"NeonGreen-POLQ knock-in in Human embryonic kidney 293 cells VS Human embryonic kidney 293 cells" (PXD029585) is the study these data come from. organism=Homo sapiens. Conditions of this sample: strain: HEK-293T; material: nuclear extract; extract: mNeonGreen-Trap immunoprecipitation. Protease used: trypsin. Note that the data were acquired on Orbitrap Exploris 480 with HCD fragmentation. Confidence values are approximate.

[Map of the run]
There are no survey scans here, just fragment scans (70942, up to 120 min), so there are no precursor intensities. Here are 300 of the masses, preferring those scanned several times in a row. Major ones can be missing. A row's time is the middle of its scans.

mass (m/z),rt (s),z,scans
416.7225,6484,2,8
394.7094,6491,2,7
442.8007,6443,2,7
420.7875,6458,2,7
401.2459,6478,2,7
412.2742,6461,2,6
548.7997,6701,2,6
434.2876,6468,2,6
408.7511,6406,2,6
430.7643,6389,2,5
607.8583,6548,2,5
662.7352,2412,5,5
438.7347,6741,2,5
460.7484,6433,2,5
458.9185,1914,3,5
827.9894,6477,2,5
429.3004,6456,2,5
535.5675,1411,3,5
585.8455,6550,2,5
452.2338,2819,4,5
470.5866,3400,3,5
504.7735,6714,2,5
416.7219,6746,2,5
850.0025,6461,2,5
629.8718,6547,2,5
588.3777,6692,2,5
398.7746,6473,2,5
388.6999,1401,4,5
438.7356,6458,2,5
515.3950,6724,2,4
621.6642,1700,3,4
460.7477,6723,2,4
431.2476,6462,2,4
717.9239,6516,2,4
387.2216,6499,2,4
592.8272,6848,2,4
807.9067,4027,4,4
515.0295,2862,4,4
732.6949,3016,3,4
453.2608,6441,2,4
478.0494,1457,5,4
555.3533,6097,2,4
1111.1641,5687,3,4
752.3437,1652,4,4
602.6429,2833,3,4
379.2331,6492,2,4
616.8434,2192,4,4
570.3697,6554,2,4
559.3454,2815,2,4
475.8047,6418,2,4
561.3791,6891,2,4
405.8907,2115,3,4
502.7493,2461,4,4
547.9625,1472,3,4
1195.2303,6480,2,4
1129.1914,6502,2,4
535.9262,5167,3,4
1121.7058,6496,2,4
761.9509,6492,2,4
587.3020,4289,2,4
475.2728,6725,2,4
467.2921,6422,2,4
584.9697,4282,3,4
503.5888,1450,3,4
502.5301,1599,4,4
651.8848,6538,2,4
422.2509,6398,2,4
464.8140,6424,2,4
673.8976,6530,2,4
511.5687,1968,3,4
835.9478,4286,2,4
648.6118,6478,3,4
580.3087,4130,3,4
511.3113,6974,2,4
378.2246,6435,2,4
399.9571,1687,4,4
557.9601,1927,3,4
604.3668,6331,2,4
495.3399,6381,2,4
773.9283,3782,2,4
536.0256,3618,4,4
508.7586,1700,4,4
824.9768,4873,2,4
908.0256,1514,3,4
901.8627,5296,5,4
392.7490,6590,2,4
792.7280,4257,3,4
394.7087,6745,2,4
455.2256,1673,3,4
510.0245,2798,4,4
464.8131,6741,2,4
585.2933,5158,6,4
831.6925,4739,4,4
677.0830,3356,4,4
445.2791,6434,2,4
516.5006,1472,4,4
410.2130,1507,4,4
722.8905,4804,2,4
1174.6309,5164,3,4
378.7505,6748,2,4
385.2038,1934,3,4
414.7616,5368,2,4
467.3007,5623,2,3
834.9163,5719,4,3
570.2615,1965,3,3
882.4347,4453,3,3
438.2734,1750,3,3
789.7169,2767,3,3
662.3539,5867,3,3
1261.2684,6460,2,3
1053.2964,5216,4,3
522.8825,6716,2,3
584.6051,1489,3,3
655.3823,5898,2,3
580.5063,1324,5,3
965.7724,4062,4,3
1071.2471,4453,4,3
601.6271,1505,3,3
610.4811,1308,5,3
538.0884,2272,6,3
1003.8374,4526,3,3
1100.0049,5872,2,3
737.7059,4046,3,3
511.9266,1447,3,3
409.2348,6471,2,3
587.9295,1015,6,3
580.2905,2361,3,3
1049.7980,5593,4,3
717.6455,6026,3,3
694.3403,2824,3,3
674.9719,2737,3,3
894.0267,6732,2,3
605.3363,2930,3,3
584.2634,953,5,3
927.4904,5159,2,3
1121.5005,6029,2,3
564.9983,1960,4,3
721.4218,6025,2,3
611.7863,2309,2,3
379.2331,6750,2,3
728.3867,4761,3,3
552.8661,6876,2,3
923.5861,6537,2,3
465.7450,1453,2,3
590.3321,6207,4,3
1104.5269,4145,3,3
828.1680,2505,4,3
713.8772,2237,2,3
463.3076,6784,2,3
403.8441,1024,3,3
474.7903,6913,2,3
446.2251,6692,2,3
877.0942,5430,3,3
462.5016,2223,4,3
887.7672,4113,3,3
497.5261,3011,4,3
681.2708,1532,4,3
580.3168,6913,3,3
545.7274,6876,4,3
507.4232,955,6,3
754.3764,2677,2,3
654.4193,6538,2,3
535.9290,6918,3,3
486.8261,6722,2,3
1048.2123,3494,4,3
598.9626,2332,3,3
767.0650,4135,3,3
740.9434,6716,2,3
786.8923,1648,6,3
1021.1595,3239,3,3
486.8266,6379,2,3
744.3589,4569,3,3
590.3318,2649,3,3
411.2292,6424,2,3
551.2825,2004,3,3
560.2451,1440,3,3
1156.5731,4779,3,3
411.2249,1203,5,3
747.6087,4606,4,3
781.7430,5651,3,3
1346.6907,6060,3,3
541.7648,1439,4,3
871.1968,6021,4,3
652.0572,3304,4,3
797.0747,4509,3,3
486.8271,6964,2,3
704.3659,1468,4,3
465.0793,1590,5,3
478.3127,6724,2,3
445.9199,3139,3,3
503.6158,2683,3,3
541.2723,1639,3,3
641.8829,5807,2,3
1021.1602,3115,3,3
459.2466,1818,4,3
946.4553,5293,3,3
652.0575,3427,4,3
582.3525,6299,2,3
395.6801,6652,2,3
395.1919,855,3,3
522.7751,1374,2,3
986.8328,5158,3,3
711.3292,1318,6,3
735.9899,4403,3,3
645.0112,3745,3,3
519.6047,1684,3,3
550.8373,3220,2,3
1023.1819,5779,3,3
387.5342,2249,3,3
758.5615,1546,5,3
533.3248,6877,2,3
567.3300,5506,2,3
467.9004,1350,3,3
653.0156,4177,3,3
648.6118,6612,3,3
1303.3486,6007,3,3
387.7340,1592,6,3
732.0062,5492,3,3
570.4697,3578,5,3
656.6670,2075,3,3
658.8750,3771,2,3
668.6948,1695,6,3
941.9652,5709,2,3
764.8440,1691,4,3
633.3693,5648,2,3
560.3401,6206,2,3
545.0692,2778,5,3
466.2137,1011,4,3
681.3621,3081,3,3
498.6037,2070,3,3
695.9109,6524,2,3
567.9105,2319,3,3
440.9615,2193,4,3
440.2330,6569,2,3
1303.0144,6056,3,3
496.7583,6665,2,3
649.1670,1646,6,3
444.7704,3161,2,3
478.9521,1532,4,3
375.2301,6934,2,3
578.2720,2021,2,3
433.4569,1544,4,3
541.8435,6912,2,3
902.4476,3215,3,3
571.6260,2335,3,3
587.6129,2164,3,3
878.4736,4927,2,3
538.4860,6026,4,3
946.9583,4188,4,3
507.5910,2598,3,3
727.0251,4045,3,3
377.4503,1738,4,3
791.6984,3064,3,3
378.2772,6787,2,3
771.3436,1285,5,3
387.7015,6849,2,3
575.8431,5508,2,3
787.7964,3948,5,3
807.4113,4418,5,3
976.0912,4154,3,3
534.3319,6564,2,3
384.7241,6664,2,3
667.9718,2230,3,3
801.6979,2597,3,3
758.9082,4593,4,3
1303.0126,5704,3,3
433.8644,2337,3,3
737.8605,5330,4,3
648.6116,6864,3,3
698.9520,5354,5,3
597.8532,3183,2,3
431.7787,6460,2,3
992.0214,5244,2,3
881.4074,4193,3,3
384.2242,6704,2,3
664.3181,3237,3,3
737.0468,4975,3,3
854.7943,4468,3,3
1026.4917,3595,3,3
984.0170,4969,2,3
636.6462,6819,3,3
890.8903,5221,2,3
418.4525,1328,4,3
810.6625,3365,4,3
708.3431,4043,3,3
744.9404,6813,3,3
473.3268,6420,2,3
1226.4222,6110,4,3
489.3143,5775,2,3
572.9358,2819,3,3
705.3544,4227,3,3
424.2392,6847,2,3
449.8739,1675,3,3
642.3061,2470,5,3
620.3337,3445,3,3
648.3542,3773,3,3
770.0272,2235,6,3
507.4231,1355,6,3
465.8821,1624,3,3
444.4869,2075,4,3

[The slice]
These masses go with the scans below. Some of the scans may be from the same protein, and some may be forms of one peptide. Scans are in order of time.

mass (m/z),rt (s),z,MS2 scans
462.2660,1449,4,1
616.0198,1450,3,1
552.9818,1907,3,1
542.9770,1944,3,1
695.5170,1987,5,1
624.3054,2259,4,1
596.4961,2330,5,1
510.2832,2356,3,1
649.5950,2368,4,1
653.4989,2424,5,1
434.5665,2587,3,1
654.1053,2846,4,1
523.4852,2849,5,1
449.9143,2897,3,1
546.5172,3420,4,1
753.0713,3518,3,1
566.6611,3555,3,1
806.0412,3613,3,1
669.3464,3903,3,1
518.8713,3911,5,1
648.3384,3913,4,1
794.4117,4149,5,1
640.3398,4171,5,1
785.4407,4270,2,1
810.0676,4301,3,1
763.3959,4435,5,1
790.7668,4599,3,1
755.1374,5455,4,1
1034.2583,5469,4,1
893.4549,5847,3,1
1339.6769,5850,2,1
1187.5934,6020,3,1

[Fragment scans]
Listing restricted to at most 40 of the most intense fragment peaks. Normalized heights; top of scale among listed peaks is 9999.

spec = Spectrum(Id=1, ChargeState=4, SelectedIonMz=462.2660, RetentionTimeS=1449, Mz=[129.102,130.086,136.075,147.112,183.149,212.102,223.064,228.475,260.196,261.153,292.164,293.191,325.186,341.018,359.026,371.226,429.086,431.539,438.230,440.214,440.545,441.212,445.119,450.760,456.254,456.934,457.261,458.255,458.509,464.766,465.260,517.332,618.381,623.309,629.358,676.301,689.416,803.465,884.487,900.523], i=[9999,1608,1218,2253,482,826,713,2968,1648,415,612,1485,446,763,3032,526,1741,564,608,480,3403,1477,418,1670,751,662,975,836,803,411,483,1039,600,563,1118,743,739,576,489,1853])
Annotated peaks: 129.102 (y1-18), 147.112 (y1), 450.760 (y8(2+)), 260.196 (y2), 130.086 (y1-17), 136.075 (imm(Y)), 517.332 (y4), 689.416 (y6), 292.164 (b2), 618.381 (y5), 803.465 (y7), 371.226 (y3-18), 465.260 (b8-17(2+)), 325.186 (internal PLN), 464.766 (b8-18(2+))
Peptide: KYKPLNTTPNATKEIK
Posterior probability: 99%
From: Serine/threonine-protein phosphatase 1 regulatory subunit 10 (PPP1R10, Q96QC0)

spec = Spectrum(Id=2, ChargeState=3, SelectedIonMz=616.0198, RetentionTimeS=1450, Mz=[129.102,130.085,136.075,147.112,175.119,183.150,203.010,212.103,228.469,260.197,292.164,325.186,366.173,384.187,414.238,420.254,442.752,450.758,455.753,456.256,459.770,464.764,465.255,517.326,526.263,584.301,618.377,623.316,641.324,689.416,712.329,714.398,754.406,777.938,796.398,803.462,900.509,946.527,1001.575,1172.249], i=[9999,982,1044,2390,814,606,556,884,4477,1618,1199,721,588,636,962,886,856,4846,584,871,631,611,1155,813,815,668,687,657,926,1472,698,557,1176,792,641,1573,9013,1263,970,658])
Same neutral mass as scan 1, at another charge and at about the same time. Shared peaks include that scan's b2, y1, y2, y4, y5, y6, y7 and y8(2+).
Annotated peaks: 129.102 (y1-18), 900.509 (y8), 450.758 (y8(2+)), 147.112 (y1), 260.197 (y2), 803.462 (y7), 689.416 (y6), 946.527 (b8), 292.164 (b2), 465.255 (b8-17(2+)), 136.075 (imm(Y)), 130.085 (y1-17), 1001.575 (y9), 414.238 (b7-18(2+)), 641.324 (internal PNATKE), 420.254 (b3), 212.103 (internal PN), 517.326 (y4), 777.938 (y14(2+)), 325.186 (internal PLN), 618.377 (y5), 384.187 (internal TPNA), 464.764 (b8-18(2+))
Peptide: KYKPLNTTPNATKEIK
Posterior probability: 99%
From: Serine/threonine-protein phosphatase 1 regulatory subunit 10 (PPP1R10, Q96QC0)

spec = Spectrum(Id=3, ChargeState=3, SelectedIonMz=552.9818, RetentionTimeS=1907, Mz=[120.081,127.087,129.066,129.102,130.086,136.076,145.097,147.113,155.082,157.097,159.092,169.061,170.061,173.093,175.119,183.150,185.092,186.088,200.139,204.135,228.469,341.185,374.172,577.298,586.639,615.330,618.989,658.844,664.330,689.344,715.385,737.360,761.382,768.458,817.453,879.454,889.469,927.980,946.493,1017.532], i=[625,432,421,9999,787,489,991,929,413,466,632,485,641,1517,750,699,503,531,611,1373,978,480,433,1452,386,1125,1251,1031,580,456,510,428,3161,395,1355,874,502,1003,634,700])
Annotated peaks: 129.102 (y1-18), 761.382 (y7), 577.298 (y5), 204.135 (y2), 615.330 (y12(2+)), 658.844 (y13(2+)), 147.113 (y1), 130.086 (y1-17), 120.081 (imm(F)), 664.330 (y6), 715.385 (y14(2+)), 889.469 (y8), 374.172 (internal PFE), 768.458 (b8)
Peptide: KVLSPTAAKPSPFEGK
Posterior probability: 99%
From: Serine/threonine-protein phosphatase 1 regulatory subunit 10 (PPP1R10, Q96QC0)

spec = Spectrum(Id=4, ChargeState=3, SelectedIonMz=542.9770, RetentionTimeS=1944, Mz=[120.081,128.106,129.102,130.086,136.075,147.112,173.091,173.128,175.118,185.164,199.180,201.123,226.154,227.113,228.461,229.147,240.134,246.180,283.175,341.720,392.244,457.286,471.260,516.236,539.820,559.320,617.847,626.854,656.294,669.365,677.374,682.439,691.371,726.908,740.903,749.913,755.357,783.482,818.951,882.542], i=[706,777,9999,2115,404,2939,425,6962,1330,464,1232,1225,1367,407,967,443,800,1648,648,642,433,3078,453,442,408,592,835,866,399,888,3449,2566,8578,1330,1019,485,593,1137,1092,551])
Annotated peaks: 129.102 (y1-18), 691.371 (b12(2+)), 147.112 (y1), 130.086 (y1-17), 246.180 (y2), 740.903 (b13(2+)), 626.854 (b11(2+)), 617.847 (b11-18(2+)), 559.320 (b5), 471.260 (b8(2+)), 227.113 (b2-17)
Peptide: SRTTLPERPLTEVK
Posterior probability: 90%
From: Serine/threonine-protein phosphatase 1 regulatory subunit 10 (PPP1R10, Q96QC0)

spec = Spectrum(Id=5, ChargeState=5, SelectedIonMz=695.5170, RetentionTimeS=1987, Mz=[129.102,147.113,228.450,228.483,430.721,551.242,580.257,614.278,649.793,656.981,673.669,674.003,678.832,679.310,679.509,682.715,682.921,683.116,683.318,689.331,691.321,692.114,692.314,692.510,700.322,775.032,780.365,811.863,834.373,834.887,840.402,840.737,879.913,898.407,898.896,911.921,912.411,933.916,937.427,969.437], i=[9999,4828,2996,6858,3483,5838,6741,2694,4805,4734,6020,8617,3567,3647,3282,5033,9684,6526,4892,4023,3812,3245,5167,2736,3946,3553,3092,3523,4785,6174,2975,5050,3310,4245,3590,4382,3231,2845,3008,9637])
Annotated peaks: 682.921 (prec-64(5+) 13C), 969.437 (y17(2+)), 580.257 (b17(3+)), 683.116 (prec-64(5+) 13C2), 551.242 (b16(3+)), 692.314 (y18(3+)), 682.715 (prec-64(5+)), 683.318 (prec-64(5+) 13C3), 649.793 (b13(2+)), 911.921 (y16(2+)), 700.322 (b14(2+)), 691.321 (b14-18(2+)), 811.863 (y14(2+)), 430.721 (y7(2+)), 692.114 (prec-17(5+)), 614.278 (b12(2+))
Peptide: HESYRGNASPGAATHDSLSDYGPQDSRPTPM[+15.9949]R
Posterior probability: 90%
From: Transcription factor 20 (TCF20, Q9UGU0)

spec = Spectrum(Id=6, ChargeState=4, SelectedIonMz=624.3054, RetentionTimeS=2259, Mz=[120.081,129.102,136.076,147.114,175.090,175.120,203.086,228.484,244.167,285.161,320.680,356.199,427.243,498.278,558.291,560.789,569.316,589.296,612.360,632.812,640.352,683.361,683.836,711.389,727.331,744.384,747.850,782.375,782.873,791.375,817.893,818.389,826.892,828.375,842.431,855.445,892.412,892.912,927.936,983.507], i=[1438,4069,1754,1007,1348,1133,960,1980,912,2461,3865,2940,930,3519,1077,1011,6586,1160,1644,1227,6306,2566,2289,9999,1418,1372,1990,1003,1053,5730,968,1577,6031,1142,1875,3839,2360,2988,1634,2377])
Annotated peaks: 711.389 (b9), 569.316 (b7), 640.352 (b8), 826.892 (y15(2+)), 791.375 (y14(2+)), 129.102 (y1-18), 320.680 (b8(2+)), 855.445 (y7), 498.278 (b6), 892.912 (y16(2+) 13C), 983.507 (y8), 892.412 (y16(2+)), 747.850 (y13(2+)), 842.431 (b10), 136.076 (imm(Y)), 612.360 (a8), 927.936 (y17(2+)), 818.389 (y15-18(2+) 13C), 120.081 (imm(F)), 175.090 (internal AM-28), 632.812 (y11(2+)), 589.296 (y10(2+)), 782.873 (y14-18(2+) 13C), 560.789 (y9(2+)), 147.114 (y1), 782.375 (y14-18(2+)), 817.893 (y15-18(2+)), 203.086 (internal AM), 427.243 (b5)
Peptide: RGAAAAAAAMASETSGHQGYQGFRK
Posterior probability: 99%
From: Transcription factor 20 (TCF20, Q9UGU0)

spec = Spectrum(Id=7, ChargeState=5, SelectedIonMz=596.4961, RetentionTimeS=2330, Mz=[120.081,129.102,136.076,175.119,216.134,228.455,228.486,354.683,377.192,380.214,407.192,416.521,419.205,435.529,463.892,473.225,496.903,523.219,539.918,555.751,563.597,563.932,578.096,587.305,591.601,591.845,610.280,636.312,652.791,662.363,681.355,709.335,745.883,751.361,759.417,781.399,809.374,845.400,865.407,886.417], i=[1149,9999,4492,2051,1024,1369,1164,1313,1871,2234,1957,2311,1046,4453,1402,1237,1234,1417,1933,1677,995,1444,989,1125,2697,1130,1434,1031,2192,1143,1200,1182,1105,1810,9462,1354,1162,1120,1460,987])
Annotated peaks: 759.417 (y7), 136.076 (imm(Y)), 435.529 (b12(3+)), 416.521 (b11(3+)), 380.214 (y7(2+)), 652.791 (b12(2+)), 175.119 (y1), 539.918 (b15(3+)), 377.192 (b3), 555.751 (b10(2+)), 563.932 (b16(3+) 13C), 781.399 (y15(2+)), 354.683 (b6(2+)), 473.225 (b13(3+)), 496.903 (b14(3+)), 709.335 (b13(2+)), 809.374 (b15(2+)), 662.363 (y6), 745.883 (y14(2+)), 419.205 (b7(2+)), 216.134 (internal SK), 563.597 (b16(3+)), 886.417 (b17-18(2+))
Peptide: RYGPPHETDGHGLAEATQSSKPGSVMLR
Posterior probability: 90%
From: Transcription factor 20 (TCF20, Q9UGU0)

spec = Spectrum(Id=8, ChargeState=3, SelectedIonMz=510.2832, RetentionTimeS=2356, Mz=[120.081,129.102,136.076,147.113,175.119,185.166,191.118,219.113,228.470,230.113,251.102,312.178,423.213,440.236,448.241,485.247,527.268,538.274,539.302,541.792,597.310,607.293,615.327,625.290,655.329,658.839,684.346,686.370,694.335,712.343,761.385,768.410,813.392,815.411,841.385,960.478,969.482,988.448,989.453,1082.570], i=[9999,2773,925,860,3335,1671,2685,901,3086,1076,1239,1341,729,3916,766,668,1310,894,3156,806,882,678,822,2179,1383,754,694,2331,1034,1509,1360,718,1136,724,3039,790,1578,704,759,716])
Relative to scan 3, the neutral mass is about 128.10 Da lighter. Shared peaks include that scan's y1, y7, y12(2+) and y13(2+).
Annotated peaks: 120.081 (imm(F)), 129.102 (y1-18), 185.166 (a2), 761.385 (y7), 147.113 (y1), 615.327 (y12(2+)), 658.839 (y13(2+))
Peptide: VLSPTAAKPSPFEGK
Posterior probability: 90%
From: Serine/threonine-protein phosphatase 1 regulatory subunit 10 (PPP1R10, Q96QC0)
Looks chimeric with: RFFSSSEFVQHR [z=3] - 175.119 (y1), 312.178 (y2), 440.236 (y3), 538.274 (b4), 539.302 (y4), 686.370 (y5), 712.343 (b6), 815.411 (y6), 841.385 (b7), 988.448 (b8)

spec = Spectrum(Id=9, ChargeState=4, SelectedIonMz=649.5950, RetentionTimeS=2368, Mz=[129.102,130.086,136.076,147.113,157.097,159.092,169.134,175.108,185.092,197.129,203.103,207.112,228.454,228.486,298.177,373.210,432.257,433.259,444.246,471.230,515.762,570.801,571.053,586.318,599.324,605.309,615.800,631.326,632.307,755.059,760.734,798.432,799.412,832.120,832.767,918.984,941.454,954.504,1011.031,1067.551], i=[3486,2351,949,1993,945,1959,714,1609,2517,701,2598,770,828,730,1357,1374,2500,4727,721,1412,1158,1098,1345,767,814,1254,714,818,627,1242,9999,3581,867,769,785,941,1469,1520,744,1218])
Annotated peaks: 760.734 (y20(3+)), 798.432 (y21(3+)), 129.102 (y1-18), 203.103 (b2), 185.092 (b2-18), 130.086 (y1-17), 147.113 (y1), 175.108 (a2), 373.210 (y3), 298.177 (b3-18), 571.053 (y20(4+) 13C), 1067.551 (b19-18(2+)), 515.762 (y9(2+)), 570.801 (y20(4+)), 832.120 (y22(3+)), 444.246 (y4), 615.800 (y11(2+))
Peptide: TTLPERPLTEVKAETRAEEAPEK
Posterior probability: 90%
From: Serine/threonine-protein phosphatase 1 regulatory subunit 10 (PPP1R10, Q96QC0)

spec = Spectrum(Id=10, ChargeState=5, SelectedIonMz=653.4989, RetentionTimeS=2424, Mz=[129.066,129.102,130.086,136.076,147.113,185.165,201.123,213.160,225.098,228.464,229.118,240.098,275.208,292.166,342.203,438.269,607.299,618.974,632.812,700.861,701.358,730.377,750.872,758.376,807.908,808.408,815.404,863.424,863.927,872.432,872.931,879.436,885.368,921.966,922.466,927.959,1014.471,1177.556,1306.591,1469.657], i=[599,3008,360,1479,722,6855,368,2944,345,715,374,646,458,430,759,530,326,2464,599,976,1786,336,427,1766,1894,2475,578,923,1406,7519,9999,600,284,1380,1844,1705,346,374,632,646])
Annotated peaks: 618.974 (y16(3+)), 701.358 (y12(2+)), 927.959 (y16(2+)), 136.076 (imm(Y)), 240.098 (b2-18), 1306.591 (b23-17(2+)), 879.436 (y15(2+)), 632.812 (y11(2+)), 815.404 (y14(2+)), 750.872 (y13(2+))
Peptide: EQSSYHGNQQSYPQEVHGSSRLEEFSPR
Posterior probability: 60%
From: Transcription factor 20 (TCF20, Q9UGU0), if the peptide is right

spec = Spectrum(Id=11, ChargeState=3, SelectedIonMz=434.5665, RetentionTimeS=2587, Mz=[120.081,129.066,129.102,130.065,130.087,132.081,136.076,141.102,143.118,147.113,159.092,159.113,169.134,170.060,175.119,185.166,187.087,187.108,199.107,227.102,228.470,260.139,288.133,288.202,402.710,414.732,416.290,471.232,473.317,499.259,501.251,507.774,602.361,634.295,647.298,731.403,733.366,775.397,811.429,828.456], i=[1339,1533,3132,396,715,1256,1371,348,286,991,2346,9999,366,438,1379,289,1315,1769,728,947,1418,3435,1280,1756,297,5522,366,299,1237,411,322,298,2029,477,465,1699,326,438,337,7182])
Annotated peaks: 159.113 (a2), 828.456 (y7), 414.732 (y7(2+)), 260.139 (internal TW-28), 159.092 (imm(W)), 602.361 (y5), 187.108 (b2), 288.202 (y2), 731.403 (y6), 175.119 (y1), 288.133 (internal TW), 473.317 (y4), 227.102 (internal PE), 199.107 (internal PE-28), 499.259 (y8-17(2+)), 811.429 (y7-17), 507.774 (y8(2+))
Peptide: SVTWPEEGKLR
Posterior probability: 99%
From: Serine/threonine-protein phosphatase 1 regulatory subunit 10 (PPP1R10, Q96QC0)

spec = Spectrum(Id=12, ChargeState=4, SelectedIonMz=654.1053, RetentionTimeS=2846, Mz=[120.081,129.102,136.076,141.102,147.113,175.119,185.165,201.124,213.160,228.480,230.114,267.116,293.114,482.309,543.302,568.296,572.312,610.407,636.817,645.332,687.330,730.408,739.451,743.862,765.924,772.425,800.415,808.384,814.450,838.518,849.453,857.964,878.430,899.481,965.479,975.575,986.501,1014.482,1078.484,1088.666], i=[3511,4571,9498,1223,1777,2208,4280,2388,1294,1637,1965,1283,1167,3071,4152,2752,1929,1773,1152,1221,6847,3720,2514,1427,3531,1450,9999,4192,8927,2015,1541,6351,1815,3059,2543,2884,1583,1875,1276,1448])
Annotated peaks: 800.415 (b8), 814.450 (y14(2+)), 687.330 (b7), 857.964 (y15(2+)), 185.165 (internal LV-28), 543.302 (y14(3+)), 730.408 (y12(2+)), 765.924 (y13(2+)), 482.309 (y4), 899.481 (b9), 975.575 (y8), 739.451 (y6), 175.119 (y1), 838.518 (y7), 572.312 (b6), 610.407 (y5), 849.453 (y15-17(2+)), 772.425 (a8), 1088.666 (y9), 213.160 (internal LV)
Peptide: KGEVASDLVSPANQELHVEKPLPR
Posterior probability: 99%
From: Transcription factor 20 (TCF20, Q9UGU0)

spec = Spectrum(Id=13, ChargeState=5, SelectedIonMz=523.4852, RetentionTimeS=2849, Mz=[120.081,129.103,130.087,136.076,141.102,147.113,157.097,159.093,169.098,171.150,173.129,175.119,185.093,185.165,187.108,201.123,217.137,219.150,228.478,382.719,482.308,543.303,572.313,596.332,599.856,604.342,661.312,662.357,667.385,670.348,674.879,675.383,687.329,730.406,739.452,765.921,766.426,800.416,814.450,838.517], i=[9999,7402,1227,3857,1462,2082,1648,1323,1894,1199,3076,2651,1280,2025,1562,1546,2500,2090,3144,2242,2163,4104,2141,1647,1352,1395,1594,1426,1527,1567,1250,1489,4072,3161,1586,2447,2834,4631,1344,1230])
Same neutral mass as scan 12, in a different charge state and at about the same time. Recurring here: scan 12's y1, y4, y6, y7, y12(2+), y13(2+), y14(2+) and y14(3+).
Annotated peaks: 800.416 (b8), 543.303 (y14(3+)), 687.329 (b7), 730.406 (y12(2+)), 766.426 (y13(2+) 13C), 175.119 (y1), 765.921 (y13(2+)), 482.308 (y4), 572.313 (b6), 169.098 (b2-17), 739.452 (y6), 814.450 (y14(2+)), 838.517 (y7)
Peptide: KGEVASDLVSPANQELHVEKPLPR
Posterior probability: 90%
From: Transcription factor 20 (TCF20, Q9UGU0)

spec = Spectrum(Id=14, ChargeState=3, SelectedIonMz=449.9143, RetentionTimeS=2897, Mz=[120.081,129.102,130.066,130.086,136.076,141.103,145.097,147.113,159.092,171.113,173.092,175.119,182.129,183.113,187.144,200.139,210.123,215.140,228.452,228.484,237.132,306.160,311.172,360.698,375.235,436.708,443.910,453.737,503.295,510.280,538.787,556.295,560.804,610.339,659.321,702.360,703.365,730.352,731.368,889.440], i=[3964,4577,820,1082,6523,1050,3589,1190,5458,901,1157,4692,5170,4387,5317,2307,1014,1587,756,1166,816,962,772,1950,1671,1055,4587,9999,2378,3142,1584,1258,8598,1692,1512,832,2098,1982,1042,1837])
Annotated peaks: 453.737 (y6(2+)), 560.804 (y8(2+)), 159.092 (imm(W)), 187.144 (internal TI-28), 175.119 (y1), 443.910 (prec-18(3+)), 120.081 (imm(F)), 510.280 (y7(2+)), 200.139 (a2), 703.365 (y5-17), 360.698 (y5(2+)), 889.440 (y6-17), 610.339 (y9(2+)), 215.140 (internal TI), 556.295 (y4-17), 210.123 (b2-18), 311.172 (b3-18)
Peptide: QVTIWFQNRR
Posterior probability: 99%
From: Homeobox protein Hox-D13 (HOXD13, P35453) (or a close relative)

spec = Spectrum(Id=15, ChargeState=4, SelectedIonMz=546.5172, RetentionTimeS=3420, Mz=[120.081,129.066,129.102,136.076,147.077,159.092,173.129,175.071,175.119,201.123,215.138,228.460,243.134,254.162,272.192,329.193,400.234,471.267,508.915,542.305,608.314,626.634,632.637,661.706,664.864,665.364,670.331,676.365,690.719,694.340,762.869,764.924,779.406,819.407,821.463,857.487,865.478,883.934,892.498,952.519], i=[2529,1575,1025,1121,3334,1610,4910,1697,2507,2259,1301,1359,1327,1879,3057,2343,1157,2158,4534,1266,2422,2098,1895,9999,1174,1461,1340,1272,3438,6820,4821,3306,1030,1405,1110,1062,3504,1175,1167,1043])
Annotated peaks: 694.340 (y12(2+)), 762.869 (y13(2+)), 508.915 (y13(3+)), 147.077 (a2), 272.192 (y4(2+)), 175.119 (y1), 608.314 (y10(2+)), 632.637 (y16(3+)), 175.071 (b2), 159.092 (imm(W)), 819.407 (y14(2+)), 670.331 (y17(3+)), 883.934 (y15(2+))
Peptide: SSLEELHGDANWGEDLRVR
Posterior probability: 99%
From: SUN domain-containing protein 2 (SUN2, Q9UH99)

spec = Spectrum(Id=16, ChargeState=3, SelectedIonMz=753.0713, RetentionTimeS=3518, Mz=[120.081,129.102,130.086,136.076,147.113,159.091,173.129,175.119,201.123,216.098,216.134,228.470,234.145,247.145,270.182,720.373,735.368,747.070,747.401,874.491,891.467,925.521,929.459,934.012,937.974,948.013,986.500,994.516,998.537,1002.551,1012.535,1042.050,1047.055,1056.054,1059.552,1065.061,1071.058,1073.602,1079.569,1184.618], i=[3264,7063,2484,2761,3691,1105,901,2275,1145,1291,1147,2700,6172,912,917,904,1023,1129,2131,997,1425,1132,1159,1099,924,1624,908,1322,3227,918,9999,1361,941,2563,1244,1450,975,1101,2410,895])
Annotated peaks: 1012.535 (b17(2+)), 129.102 (a2), 234.145 (y2), 147.113 (y1), 1056.054 (b18(2+)), 130.086 (y1-17), 1079.569 (y18(2+)), 747.401 (prec-17(3+)), 948.013 (b16(2+)), 891.467 (b15(2+)), 1042.050 (y17-18(2+)), 994.516 (y16(2+)), 929.459 (y15-17(2+)), 216.134 (y2-18), 747.070 (prec-18(3+)), 1073.602 (y9), 1071.058 (y18-17(2+)), 1047.055 (b18-18(2+)), 937.974 (y15(2+)), 1002.551 (y8), 270.182 (b3), 1184.618 (b10)
Peptide: VGLLQREEMQAQLRELESK
Posterior probability: 99%
From: SUN domain-containing protein 2 (SUN2, Q9UH99)

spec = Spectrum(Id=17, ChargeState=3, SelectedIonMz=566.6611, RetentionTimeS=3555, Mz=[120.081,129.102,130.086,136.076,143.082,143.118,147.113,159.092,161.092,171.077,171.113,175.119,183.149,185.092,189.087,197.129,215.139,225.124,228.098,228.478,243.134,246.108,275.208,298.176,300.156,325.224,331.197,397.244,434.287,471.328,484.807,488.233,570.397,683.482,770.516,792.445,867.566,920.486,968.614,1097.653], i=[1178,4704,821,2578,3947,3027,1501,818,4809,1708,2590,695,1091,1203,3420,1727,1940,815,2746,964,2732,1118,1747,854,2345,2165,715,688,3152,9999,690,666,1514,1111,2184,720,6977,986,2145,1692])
Annotated peaks: 471.328 (y4), 867.566 (y8), 161.092 (a2), 129.102 (y1-18), 189.087 (b2), 434.287 (y8(2+)), 143.118 (internal GL-28), 228.098 (b3-18), 243.134 (internal LE), 171.113 (internal GL), 300.156 (internal GLE), 770.516 (y7), 325.224 (internal PVK), 968.614 (y9), 215.139 (internal LE-28), 275.208 (y2), 197.129 (internal VP), 171.077 (b2-18), 1097.653 (y10), 570.397 (y5), 147.113 (y1), 185.092 (internal PS), 246.108 (b3), 683.482 (y6), 298.176 (internal PSL), 130.086 (y1-17), 225.124 (internal LE-18), 484.807 (y9(2+)), 397.244 (internal PSLV), 488.233 (b5)
Peptide: STGLELETPSLVPVKK
Posterior probability: 99%
From: Serine/threonine-protein phosphatase 1 regulatory subunit 10 (PPP1R10, Q96QC0)

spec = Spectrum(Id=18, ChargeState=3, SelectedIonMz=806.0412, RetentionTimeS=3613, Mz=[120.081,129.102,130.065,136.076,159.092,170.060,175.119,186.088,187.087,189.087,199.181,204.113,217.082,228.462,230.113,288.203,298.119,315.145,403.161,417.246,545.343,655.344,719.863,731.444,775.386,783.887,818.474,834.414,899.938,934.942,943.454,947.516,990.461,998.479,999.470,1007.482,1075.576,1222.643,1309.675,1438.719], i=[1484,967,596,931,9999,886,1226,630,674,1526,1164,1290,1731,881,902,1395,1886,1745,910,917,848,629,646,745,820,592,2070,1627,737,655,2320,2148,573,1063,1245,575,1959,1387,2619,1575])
Annotated peaks: 159.092 (imm(W)), 1309.675 (y11), 943.454 (y16(2+)), 947.516 (y8), 818.474 (y7), 1075.576 (y9), 315.145 (internal WQ), 217.082 (b2), 834.414 (y14(2+)), 1438.719 (y12), 189.087 (a2), 120.081 (imm(F)), 288.203 (y2), 1222.643 (y10), 175.119 (y1), 998.479 (y17-18(2+)), 417.246 (y3), 403.161 (b3), 230.113 (internal TQ), 545.343 (y4), 775.386 (y13-17(2+)), 731.444 (y6), 899.938 (y15(2+)), 934.942 (y16-17(2+)), 719.863 (y12(2+)), 655.344 (y11(2+)), 783.887 (y13(2+)), 1007.482 (y17(2+))
Peptide: SEWQSMTQESFQESSVKELR
Posterior probability: 99%
From: SUN domain-containing protein 2 (SUN2, Q9UH99)

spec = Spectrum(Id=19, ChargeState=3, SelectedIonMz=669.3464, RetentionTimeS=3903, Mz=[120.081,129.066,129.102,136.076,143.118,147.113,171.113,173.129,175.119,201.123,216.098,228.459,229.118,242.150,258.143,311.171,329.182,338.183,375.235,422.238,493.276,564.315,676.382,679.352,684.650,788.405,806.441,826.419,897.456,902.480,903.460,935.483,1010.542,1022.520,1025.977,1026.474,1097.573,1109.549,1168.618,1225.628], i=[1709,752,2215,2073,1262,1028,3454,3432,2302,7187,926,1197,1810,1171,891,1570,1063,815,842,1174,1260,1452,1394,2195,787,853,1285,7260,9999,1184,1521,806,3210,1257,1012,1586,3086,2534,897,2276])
Annotated peaks: 201.123 (b2), 173.129 (a2), 129.102 (y1-18), 903.460 (y15(2+)), 147.113 (y1), 258.143 (b3)
Peptide: SIGSLLENPHWGPWERK
Posterior probability: 60%
From: Transcription factor 20 (TCF20, Q9UGU0), if the peptide is right
Looks chimeric with: LGASLAFNNIYR [z=2] - 171.113 (b2), 175.119 (y1), 242.150 (b3), 329.182 (b4), 338.183 (y2), 679.352 (y5), 826.419 (y6), 897.456 (y7), 1010.542 (y8), 1097.573 (y9), 1168.618 (y10), 1225.628 (y11)

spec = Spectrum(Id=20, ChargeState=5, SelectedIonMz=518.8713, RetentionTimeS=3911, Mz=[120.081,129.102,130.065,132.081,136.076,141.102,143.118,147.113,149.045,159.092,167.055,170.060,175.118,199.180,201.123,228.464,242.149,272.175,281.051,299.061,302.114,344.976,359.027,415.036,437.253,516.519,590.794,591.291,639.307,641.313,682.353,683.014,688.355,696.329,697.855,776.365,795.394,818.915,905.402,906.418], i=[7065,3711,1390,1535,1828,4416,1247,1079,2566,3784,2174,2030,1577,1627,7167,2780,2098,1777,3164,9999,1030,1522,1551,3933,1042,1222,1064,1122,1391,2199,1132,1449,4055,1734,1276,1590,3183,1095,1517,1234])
Annotated peaks: 120.081 (imm(F)), 688.355 (y17(3+)), 159.092 (imm(W)), 641.313 (y10(2+)), 136.076 (imm(Y)), 272.175 (a2), 776.365 (y6), 175.118 (y1), 905.402 (y7), 639.307 (y5), 697.855 (y11(2+)), 591.291 (y9(2+) 13C), 818.915 (y13(2+)), 590.794 (y9(2+)), 437.253 (y3)
Peptide: LWDIPNSKEILTFKEHSDYVR
Posterior probability: 99%
From: U3 small nucleolar RNA-associated protein 15 homolog (UTP15, Q8TED0)

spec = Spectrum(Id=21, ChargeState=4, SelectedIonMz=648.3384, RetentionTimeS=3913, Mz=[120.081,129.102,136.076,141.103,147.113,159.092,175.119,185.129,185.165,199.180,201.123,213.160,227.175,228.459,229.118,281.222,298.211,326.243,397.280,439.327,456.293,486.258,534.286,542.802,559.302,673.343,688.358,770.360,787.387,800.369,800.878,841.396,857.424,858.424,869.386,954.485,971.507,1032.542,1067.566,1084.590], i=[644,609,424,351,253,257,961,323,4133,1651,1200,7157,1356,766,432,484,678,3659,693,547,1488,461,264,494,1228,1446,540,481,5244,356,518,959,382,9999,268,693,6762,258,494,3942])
Annotated peaks: 175.119 (y1), 120.081 (imm(F)), 688.358 (y17(3+)), 136.076 (imm(Y)), 159.092 (imm(W))
Peptide: LWDIPNSKEILTFKEHSDYVR
Posterior probability: 60%
From: U3 small nucleolar RNA-associated protein 15 homolog (UTP15, Q8TED0), if the peptide is right
Looks chimeric with: LVILANNCPALR [z=2] - 213.160 (b2), 326.243 (b3), 439.327 (b4), 456.293 (y4), 559.302 (y5), 673.343 (y6), 787.387 (y7), 858.424 (y8), 971.507 (y9), 1084.590 (y10)

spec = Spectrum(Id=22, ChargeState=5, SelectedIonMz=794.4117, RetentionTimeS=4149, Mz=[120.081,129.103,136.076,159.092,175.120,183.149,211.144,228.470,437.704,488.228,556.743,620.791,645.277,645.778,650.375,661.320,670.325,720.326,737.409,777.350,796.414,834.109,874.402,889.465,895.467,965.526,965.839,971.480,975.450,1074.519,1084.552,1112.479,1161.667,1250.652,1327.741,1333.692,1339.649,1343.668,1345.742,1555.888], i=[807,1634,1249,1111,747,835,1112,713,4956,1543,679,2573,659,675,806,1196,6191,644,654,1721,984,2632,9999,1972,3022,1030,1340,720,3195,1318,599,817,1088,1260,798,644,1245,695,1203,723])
Annotated peaks: 874.402 (y8), 670.325 (b11(2+)), 437.704 (y8(2+)), 975.450 (y9), 895.467 (b23(3+)), 834.109 (b21(3+)), 620.791 (b10(2+)), 777.350 (y7), 488.228 (y9(2+)), 1074.519 (y10), 1250.652 (b21(2+)), 1339.649 (b11), 661.320 (b11-18(2+)), 211.144 (internal PL), 159.092 (imm(W)), 796.414 (b20(3+)), 183.149 (internal PL-28), 1112.479 (b9), 175.120 (y1), 556.743 (b9(2+)), 720.326 (y6), 1333.692 (b23-18(2+))
Peptide: RLSHDNMEEKVPWVCPRPLVLPSPLVTPGSNSQER
Posterior probability: 90%
From: Serine/threonine-protein phosphatase 1 regulatory subunit 10 (PPP1R10, Q96QC0)

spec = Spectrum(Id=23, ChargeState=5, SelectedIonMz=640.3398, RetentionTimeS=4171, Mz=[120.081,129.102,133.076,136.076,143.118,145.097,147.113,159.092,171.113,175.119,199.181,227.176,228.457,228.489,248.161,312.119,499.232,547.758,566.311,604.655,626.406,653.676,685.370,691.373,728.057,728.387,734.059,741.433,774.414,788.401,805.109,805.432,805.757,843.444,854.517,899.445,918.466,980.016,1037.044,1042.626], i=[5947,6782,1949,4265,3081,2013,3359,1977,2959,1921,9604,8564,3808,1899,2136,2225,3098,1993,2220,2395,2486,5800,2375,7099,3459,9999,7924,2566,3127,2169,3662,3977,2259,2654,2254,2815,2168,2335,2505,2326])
Annotated peaks: 199.181 (a2), 227.176 (b2), 734.059 (y19(3+)), 691.373 (y18(3+)), 129.102 (y1-18), 120.081 (imm(F)), 653.676 (y17(3+)), 147.113 (y1), 143.118 (internal VA-28), 171.113 (internal VA), 899.445 (b10), 843.444 (y23(3+)), 604.655 (y16(3+)), 980.016 (y17(2+)), 566.311 (y15(3+)), 248.161 (y2)
Peptide: LLVAGSEDGGVQLFDISGRAPLRQFEGHTK
Posterior probability: 90%
From: U3 small nucleolar RNA-associated protein 15 homolog (UTP15, Q8TED0)

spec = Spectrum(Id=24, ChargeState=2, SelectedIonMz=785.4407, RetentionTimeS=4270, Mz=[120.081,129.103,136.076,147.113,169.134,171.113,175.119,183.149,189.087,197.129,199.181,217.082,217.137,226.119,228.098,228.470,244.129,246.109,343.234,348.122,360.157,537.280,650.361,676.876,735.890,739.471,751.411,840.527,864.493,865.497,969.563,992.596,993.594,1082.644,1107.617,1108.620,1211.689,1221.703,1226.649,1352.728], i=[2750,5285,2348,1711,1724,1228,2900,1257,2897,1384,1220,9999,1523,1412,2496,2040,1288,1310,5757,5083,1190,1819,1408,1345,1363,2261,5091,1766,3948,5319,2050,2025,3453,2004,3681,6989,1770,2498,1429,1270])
Against scan 17, the neutral mass is about 128.09 Da lighter. Shared peaks include that scan's b2, b3 and y1. Moved by the same mass: scan 17's y4 to 343.234 (y3 here), y8 to 739.471 (y7 here), y9 to 840.527 (y8 here), y10 to 969.563 (y9 here).
Annotated peaks: 343.234 (y3), 129.103 (y1-18), 189.087 (b2), 228.098 (b3-18), 739.471 (y7), 969.563 (y9), 1082.644 (y10), 1211.689 (y11), 840.527 (y8), 147.113 (y1), 246.109 (b3)
Peptide: STGLELETPSLVPVK
Posterior probability: 99%
From: Serine/threonine-protein phosphatase 1 regulatory subunit 10 (PPP1R10, Q96QC0)

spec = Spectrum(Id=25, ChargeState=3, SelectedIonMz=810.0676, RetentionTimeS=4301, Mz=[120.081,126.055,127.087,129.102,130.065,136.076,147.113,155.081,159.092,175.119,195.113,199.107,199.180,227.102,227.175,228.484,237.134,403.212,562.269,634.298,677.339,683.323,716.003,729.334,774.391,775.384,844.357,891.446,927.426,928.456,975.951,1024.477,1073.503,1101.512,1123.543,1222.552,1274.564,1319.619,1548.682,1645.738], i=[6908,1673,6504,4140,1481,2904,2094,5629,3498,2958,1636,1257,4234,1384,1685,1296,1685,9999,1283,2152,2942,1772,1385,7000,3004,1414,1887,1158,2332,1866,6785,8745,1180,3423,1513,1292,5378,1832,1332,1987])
Annotated peaks: 403.212 (y3), 1024.477 (y19(2+)), 729.334 (y7), 120.081 (imm(F)), 975.951 (y18(2+)), 127.087 (internal GP-28), 155.081 (internal GP), 1274.564 (y11), 199.180 (a2), 159.092 (imm(W)), 1101.512 (y21(2+)), 175.119 (y1), 927.426 (y17(2+)), 844.357 (y8), 227.175 (b2), 195.113 (internal PP)
Peptide: LLGPPPPPRGGDPFWDGPGDPMR
Posterior probability: 90%
From: Serine/threonine-protein phosphatase 1 regulatory subunit 10 (PPP1R10, Q96QC0)

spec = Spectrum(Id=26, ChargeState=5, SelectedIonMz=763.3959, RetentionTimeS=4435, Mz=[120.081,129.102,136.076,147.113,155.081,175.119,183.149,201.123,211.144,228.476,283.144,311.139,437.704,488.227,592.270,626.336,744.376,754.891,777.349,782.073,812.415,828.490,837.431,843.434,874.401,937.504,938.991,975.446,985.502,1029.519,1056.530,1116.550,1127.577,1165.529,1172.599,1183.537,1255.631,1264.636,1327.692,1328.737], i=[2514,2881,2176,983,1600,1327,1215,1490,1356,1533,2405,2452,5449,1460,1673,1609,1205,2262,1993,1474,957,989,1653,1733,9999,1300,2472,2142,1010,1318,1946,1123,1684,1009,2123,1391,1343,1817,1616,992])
Annotated peaks: 874.401 (y8), 437.704 (y8(2+)), 975.446 (y9), 1172.599 (b20(2+)), 777.349 (y7), 1264.636 (b22(2+)), 843.434 (b22(3+)), 1127.577 (b31(3+)), 592.270 (b10(2+)), 155.081 (internal PG), 201.123 (b2), 782.073 (b20(3+)), 488.227 (y9(2+)), 1183.537 (b10), 211.144 (internal PL), 1255.631 (b22-18(2+)), 175.119 (y1), 937.504 (y18-17(2+)), 183.149 (internal PL-28), 744.376 (b19(3+)), 1165.529 (b10-18)
Peptide: LSHDNMEEKVPWVCPRPLVLPSPLVTPGSNSQER via the M+1 peak
Posterior probability: 90%
From: Serine/threonine-protein phosphatase 1 regulatory subunit 10 (PPP1R10, Q96QC0)

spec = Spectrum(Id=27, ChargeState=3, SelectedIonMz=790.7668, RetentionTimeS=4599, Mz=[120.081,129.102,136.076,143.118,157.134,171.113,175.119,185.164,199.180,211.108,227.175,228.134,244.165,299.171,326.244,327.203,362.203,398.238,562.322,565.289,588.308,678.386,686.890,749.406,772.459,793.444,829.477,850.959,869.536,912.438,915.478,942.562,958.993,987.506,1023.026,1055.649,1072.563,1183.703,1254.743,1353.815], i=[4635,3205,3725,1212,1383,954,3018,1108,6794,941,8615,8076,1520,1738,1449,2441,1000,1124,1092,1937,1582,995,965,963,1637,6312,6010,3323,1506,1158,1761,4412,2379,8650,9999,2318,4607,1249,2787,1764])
Annotated peaks: 1023.026 (y20(2+)), 987.506 (y19(2+)), 227.175 (b2), 199.180 (a2), 793.444 (y15(2+)), 120.081 (imm(F)), 1072.563 (y21(2+)), 850.959 (y16(2+)), 175.119 (y1), 958.993 (y18(2+)), 915.478 (y17(2+)), 869.536 (y8), 326.244 (b3), 143.118 (internal VA-28), 686.890 (y12(2+)), 171.113 (internal VA)
Peptide: LLVAGSEDGGVQLFDISGRAPLR
Posterior probability: 90%
From: U3 small nucleolar RNA-associated protein 15 homolog (UTP15, Q8TED0)
Looks chimeric with: VQVAQILGPLSITNK [z=2] - 228.134 (b2), 327.203 (b3), 362.203 (y3), 398.238 (b4), 562.322 (y5), 772.459 (y7), 829.477 (y8), 942.562 (y9), 1055.649 (y10), 1183.703 (y11), 1254.743 (y12), 1353.815 (y13)

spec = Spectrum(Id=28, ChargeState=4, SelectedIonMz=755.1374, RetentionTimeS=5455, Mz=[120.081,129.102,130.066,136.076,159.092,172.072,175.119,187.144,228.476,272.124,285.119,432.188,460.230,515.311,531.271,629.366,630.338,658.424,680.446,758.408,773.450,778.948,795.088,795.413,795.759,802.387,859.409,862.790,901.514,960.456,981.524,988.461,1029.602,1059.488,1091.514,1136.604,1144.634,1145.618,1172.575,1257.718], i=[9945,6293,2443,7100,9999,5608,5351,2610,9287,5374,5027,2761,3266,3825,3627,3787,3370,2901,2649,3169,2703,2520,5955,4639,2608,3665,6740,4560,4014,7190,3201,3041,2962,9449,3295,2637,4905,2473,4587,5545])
Annotated peaks: 159.092 (imm(W)), 120.081 (imm(F)), 136.076 (imm(Y)), 172.072 (internal GN), 1257.718 (y10), 175.119 (y1), 285.119 (b3), 1144.634 (y9), 862.790 (y20(3+)), 901.514 (y7), 515.311 (y8(2+)), 629.366 (y10(2+)), 1029.602 (y8), 658.424 (y5), 432.188 (b4), 773.450 (y6), 1136.604 (y18(2+)), 778.948 (y12(2+))
Peptide: [+42.0106]-AGNFWQSSHYLQWILDKQDLLKER
Posterior probability: 90%
From: Cyclin-C (CCNC, P24863)

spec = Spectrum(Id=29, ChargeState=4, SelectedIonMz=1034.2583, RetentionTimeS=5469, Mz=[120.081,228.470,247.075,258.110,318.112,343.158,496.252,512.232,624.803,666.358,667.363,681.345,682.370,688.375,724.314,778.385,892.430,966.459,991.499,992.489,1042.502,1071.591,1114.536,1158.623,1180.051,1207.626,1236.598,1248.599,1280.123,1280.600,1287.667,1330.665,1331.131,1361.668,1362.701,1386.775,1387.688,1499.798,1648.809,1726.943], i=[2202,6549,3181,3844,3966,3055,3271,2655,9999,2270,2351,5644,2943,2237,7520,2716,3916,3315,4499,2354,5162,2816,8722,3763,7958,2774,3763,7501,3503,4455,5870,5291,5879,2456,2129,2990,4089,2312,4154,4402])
Annotated peaks: 1114.536 (y20(2+)), 1180.051 (y21(2+)), 724.314 (y6), 1248.599 (b14), 1042.502 (y18(2+)), 991.499 (b12), 1648.809 (y14), 892.430 (b11), 1236.598 (y22(2+)), 778.385 (b10), 512.232 (y4), 1361.668 (b15)
Peptide: GPQGPGGGGINVQEILTSIMGSPNSHPSEELLKQPDYSDK
Posterior probability: 90%
From: Serine/threonine-protein phosphatase 1 regulatory subunit 10 (PPP1R10, Q96QC0)

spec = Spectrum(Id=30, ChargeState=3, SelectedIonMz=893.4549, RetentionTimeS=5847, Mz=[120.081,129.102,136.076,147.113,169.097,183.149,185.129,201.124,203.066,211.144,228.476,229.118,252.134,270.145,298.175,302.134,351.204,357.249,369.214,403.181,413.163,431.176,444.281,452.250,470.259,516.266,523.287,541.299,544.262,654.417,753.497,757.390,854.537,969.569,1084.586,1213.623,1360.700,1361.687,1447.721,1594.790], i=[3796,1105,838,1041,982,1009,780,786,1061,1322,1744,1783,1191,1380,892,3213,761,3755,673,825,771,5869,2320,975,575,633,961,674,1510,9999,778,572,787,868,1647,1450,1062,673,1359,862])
Annotated peaks: 654.417 (y6), 431.176 (b4), 120.081 (imm(F)), 357.249 (y3), 302.134 (b3), 444.281 (y4), 229.118 (internal VE), 1084.586 (y10), 544.262 (b5), 1213.623 (y11), 270.145 (internal PAT), 1447.721 (y13), 211.144 (internal IP), 252.134 (internal PAT-18), 129.102 (y1-18), 1360.700 (y12), 203.066 (b2), 147.113 (y1), 183.149 (internal IP-28), 169.097 (internal PA), 298.175 (internal TVP), 969.569 (y9), 403.181 (a4), 854.537 (y8), 201.124 (internal TV), 753.497 (y7), 413.163 (b4-18), 541.299 (internal PATVTA), 369.214 (internal PATV), 516.266 (a5), 470.259 (internal PATVT)
Peptide: SDVEIPATVTAFSFEDDTVPLSPLK
Posterior probability: 99%
From: Gamma-adducin (ADD3, Q9UEY8)

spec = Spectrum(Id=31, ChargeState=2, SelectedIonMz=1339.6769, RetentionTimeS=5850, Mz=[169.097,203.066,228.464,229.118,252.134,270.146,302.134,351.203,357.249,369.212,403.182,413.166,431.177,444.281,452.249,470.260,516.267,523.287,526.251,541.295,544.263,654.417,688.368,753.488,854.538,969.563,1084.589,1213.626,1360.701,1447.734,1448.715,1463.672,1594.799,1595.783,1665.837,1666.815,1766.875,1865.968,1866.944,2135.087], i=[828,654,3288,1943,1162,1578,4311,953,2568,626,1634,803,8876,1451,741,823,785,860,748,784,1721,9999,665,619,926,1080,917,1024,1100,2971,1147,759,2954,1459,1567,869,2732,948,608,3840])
Same neutral mass as scan 30, in a different charge state and at about the same time. Recurring here: scan 30's y6, y7, y8, y9, y10, y11, y12 and y13.
Annotated peaks: 654.417 (y6), 431.177 (b4), 302.134 (b3), 2135.087 (y20), 1447.734 (y13), 1594.799 (y14), 1766.875 (y16), 357.249 (y3), 229.118 (internal VE), 544.263 (b5), 403.182 (a4), 270.146 (internal PAT), 1665.837 (y15), 444.281 (y4), 252.134 (internal PAT-18), 1360.701 (y12), 969.563 (y9), 1213.626 (y11), 1865.968 (y17), 854.538 (y8), 1084.589 (y10), 169.097 (internal PA), 470.260 (internal PATVT), 413.166 (b4-18), 516.267 (a5), 541.295 (internal PATVTA), 526.251 (b5-18), 203.066 (b2), 369.212 (internal PATV), 753.488 (y7)
Peptide: SDVEIPATVTAFSFEDDTVPLSPLK
Posterior probability: 99%
From: Gamma-adducin (ADD3, Q9UEY8)

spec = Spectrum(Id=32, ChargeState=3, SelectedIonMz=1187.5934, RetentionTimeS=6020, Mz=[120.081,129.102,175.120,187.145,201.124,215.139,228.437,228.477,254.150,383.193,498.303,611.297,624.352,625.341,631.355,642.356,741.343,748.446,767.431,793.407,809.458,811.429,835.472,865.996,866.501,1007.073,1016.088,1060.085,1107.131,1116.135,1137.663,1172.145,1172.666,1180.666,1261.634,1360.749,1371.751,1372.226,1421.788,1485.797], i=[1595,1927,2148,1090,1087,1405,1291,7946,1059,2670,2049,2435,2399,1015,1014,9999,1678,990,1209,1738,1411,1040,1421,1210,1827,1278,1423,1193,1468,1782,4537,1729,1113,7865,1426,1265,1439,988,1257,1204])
Annotated peaks: nothing assigned
Peptide: no peptide assigned

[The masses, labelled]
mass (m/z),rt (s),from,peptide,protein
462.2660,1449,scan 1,KYKPLNTTPNATKEIK,PPP1R10
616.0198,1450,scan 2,KYKPLNTTPNATKEIK,PPP1R10
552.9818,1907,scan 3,KVLSPTAAKPSPFEGK,PPP1R10
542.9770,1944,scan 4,SRTTLPERPLTEVK,PPP1R10
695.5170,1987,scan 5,HESYRGNASPGAATHDSLSDYGPQDSRPTPM[+15.9949]R,TCF20
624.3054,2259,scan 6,RGAAAAAAAMASETSGHQGYQGFRK,TCF20
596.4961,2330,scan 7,RYGPPHETDGHGLAEATQSSKPGSVMLR,TCF20
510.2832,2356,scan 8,VLSPTAAKPSPFEGK,PPP1R10
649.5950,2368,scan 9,TTLPERPLTEVKAETRAEEAPEK,PPP1R10
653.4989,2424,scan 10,EQSSYHGNQQSYPQEVHGSSRLEEFSPR (uncertain),"TCF20, if the peptide is right"
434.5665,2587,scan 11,SVTWPEEGKLR,PPP1R10
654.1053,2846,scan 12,KGEVASDLVSPANQELHVEKPLPR,TCF20
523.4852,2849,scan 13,KGEVASDLVSPANQELHVEKPLPR,TCF20
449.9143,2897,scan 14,QVTIWFQNRR,HOXD13 (or a close relative)
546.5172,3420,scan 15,SSLEELHGDANWGEDLRVR,SUN2
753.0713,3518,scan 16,VGLLQREEMQAQLRELESK,SUN2
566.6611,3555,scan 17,STGLELETPSLVPVKK,PPP1R10
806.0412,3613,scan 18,SEWQSMTQESFQESSVKELR,SUN2
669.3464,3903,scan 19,SIGSLLENPHWGPWERK (uncertain),"TCF20, if the peptide is right"
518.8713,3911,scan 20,LWDIPNSKEILTFKEHSDYVR,UTP15
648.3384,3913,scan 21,LWDIPNSKEILTFKEHSDYVR (uncertain),"UTP15, if the peptide is right"
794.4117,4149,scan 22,RLSHDNMEEKVPWVCPRPLVLPSPLVTPGSNSQER,PPP1R10
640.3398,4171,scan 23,LLVAGSEDGGVQLFDISGRAPLRQFEGHTK,UTP15
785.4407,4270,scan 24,STGLELETPSLVPVK,PPP1R10
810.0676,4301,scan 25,LLGPPPPPRGGDPFWDGPGDPMR,PPP1R10
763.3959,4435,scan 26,LSHDNMEEKVPWVCPRPLVLPSPLVTPGSNSQER via the M+1 peak,PPP1R10
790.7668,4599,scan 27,LLVAGSEDGGVQLFDISGRAPLR,UTP15
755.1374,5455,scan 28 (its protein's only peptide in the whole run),[+42.0106]-AGNFWQSSHYLQWILDKQDLLKER,CCNC (rests on one peptide)
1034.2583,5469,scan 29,GPQGPGGGGINVQEILTSIMGSPNSHPSEELLKQPDYSDK,PPP1R10
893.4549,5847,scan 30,SDVEIPATVTAFSFEDDTVPLSPLK,ADD3
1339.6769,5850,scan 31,SDVEIPATVTAFSFEDDTVPLSPLK,ADD3
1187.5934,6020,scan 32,unknown,-

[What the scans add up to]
- Scans 1, 2, 3, 4, 8, 9, 11, 17, 22, 24, 25, 26 and 29: 12 peptides of Serine/threonine-protein phosphatase 1 regulatory subunit 10 (PPP1R10, Q96QC0). These scans cover residues 166-190, 210-225, 262-277, 310-325, 398-408, 449-483, 570-609 and 666-688 of its 940 residues.
- Scans 5, 6, 7, 12 and 13: 4 peptides of Transcription factor 20 (TCF20, Q9UGU0). These scans cover residues 60-84, 958-989, 1211-1238 and 1409-1432 of its 1960 residues. Scans 10 and 19 may belong here too.
- Scans 15, 16 and 18: 3 peptides of SUN domain-containing protein 2 (SUN2, Q9UH99). These scans cover residues 84-102, 393-412 and 473-491 of its 717 residues.
- Scans 20, 23 and 27: 3 peptides of U3 small nucleolar RNA-associated protein 15 homolog (UTP15, Q8TED0). These scans cover residues 94-123 and 148-168 of its 518 residues. Scan 21 may belong here too.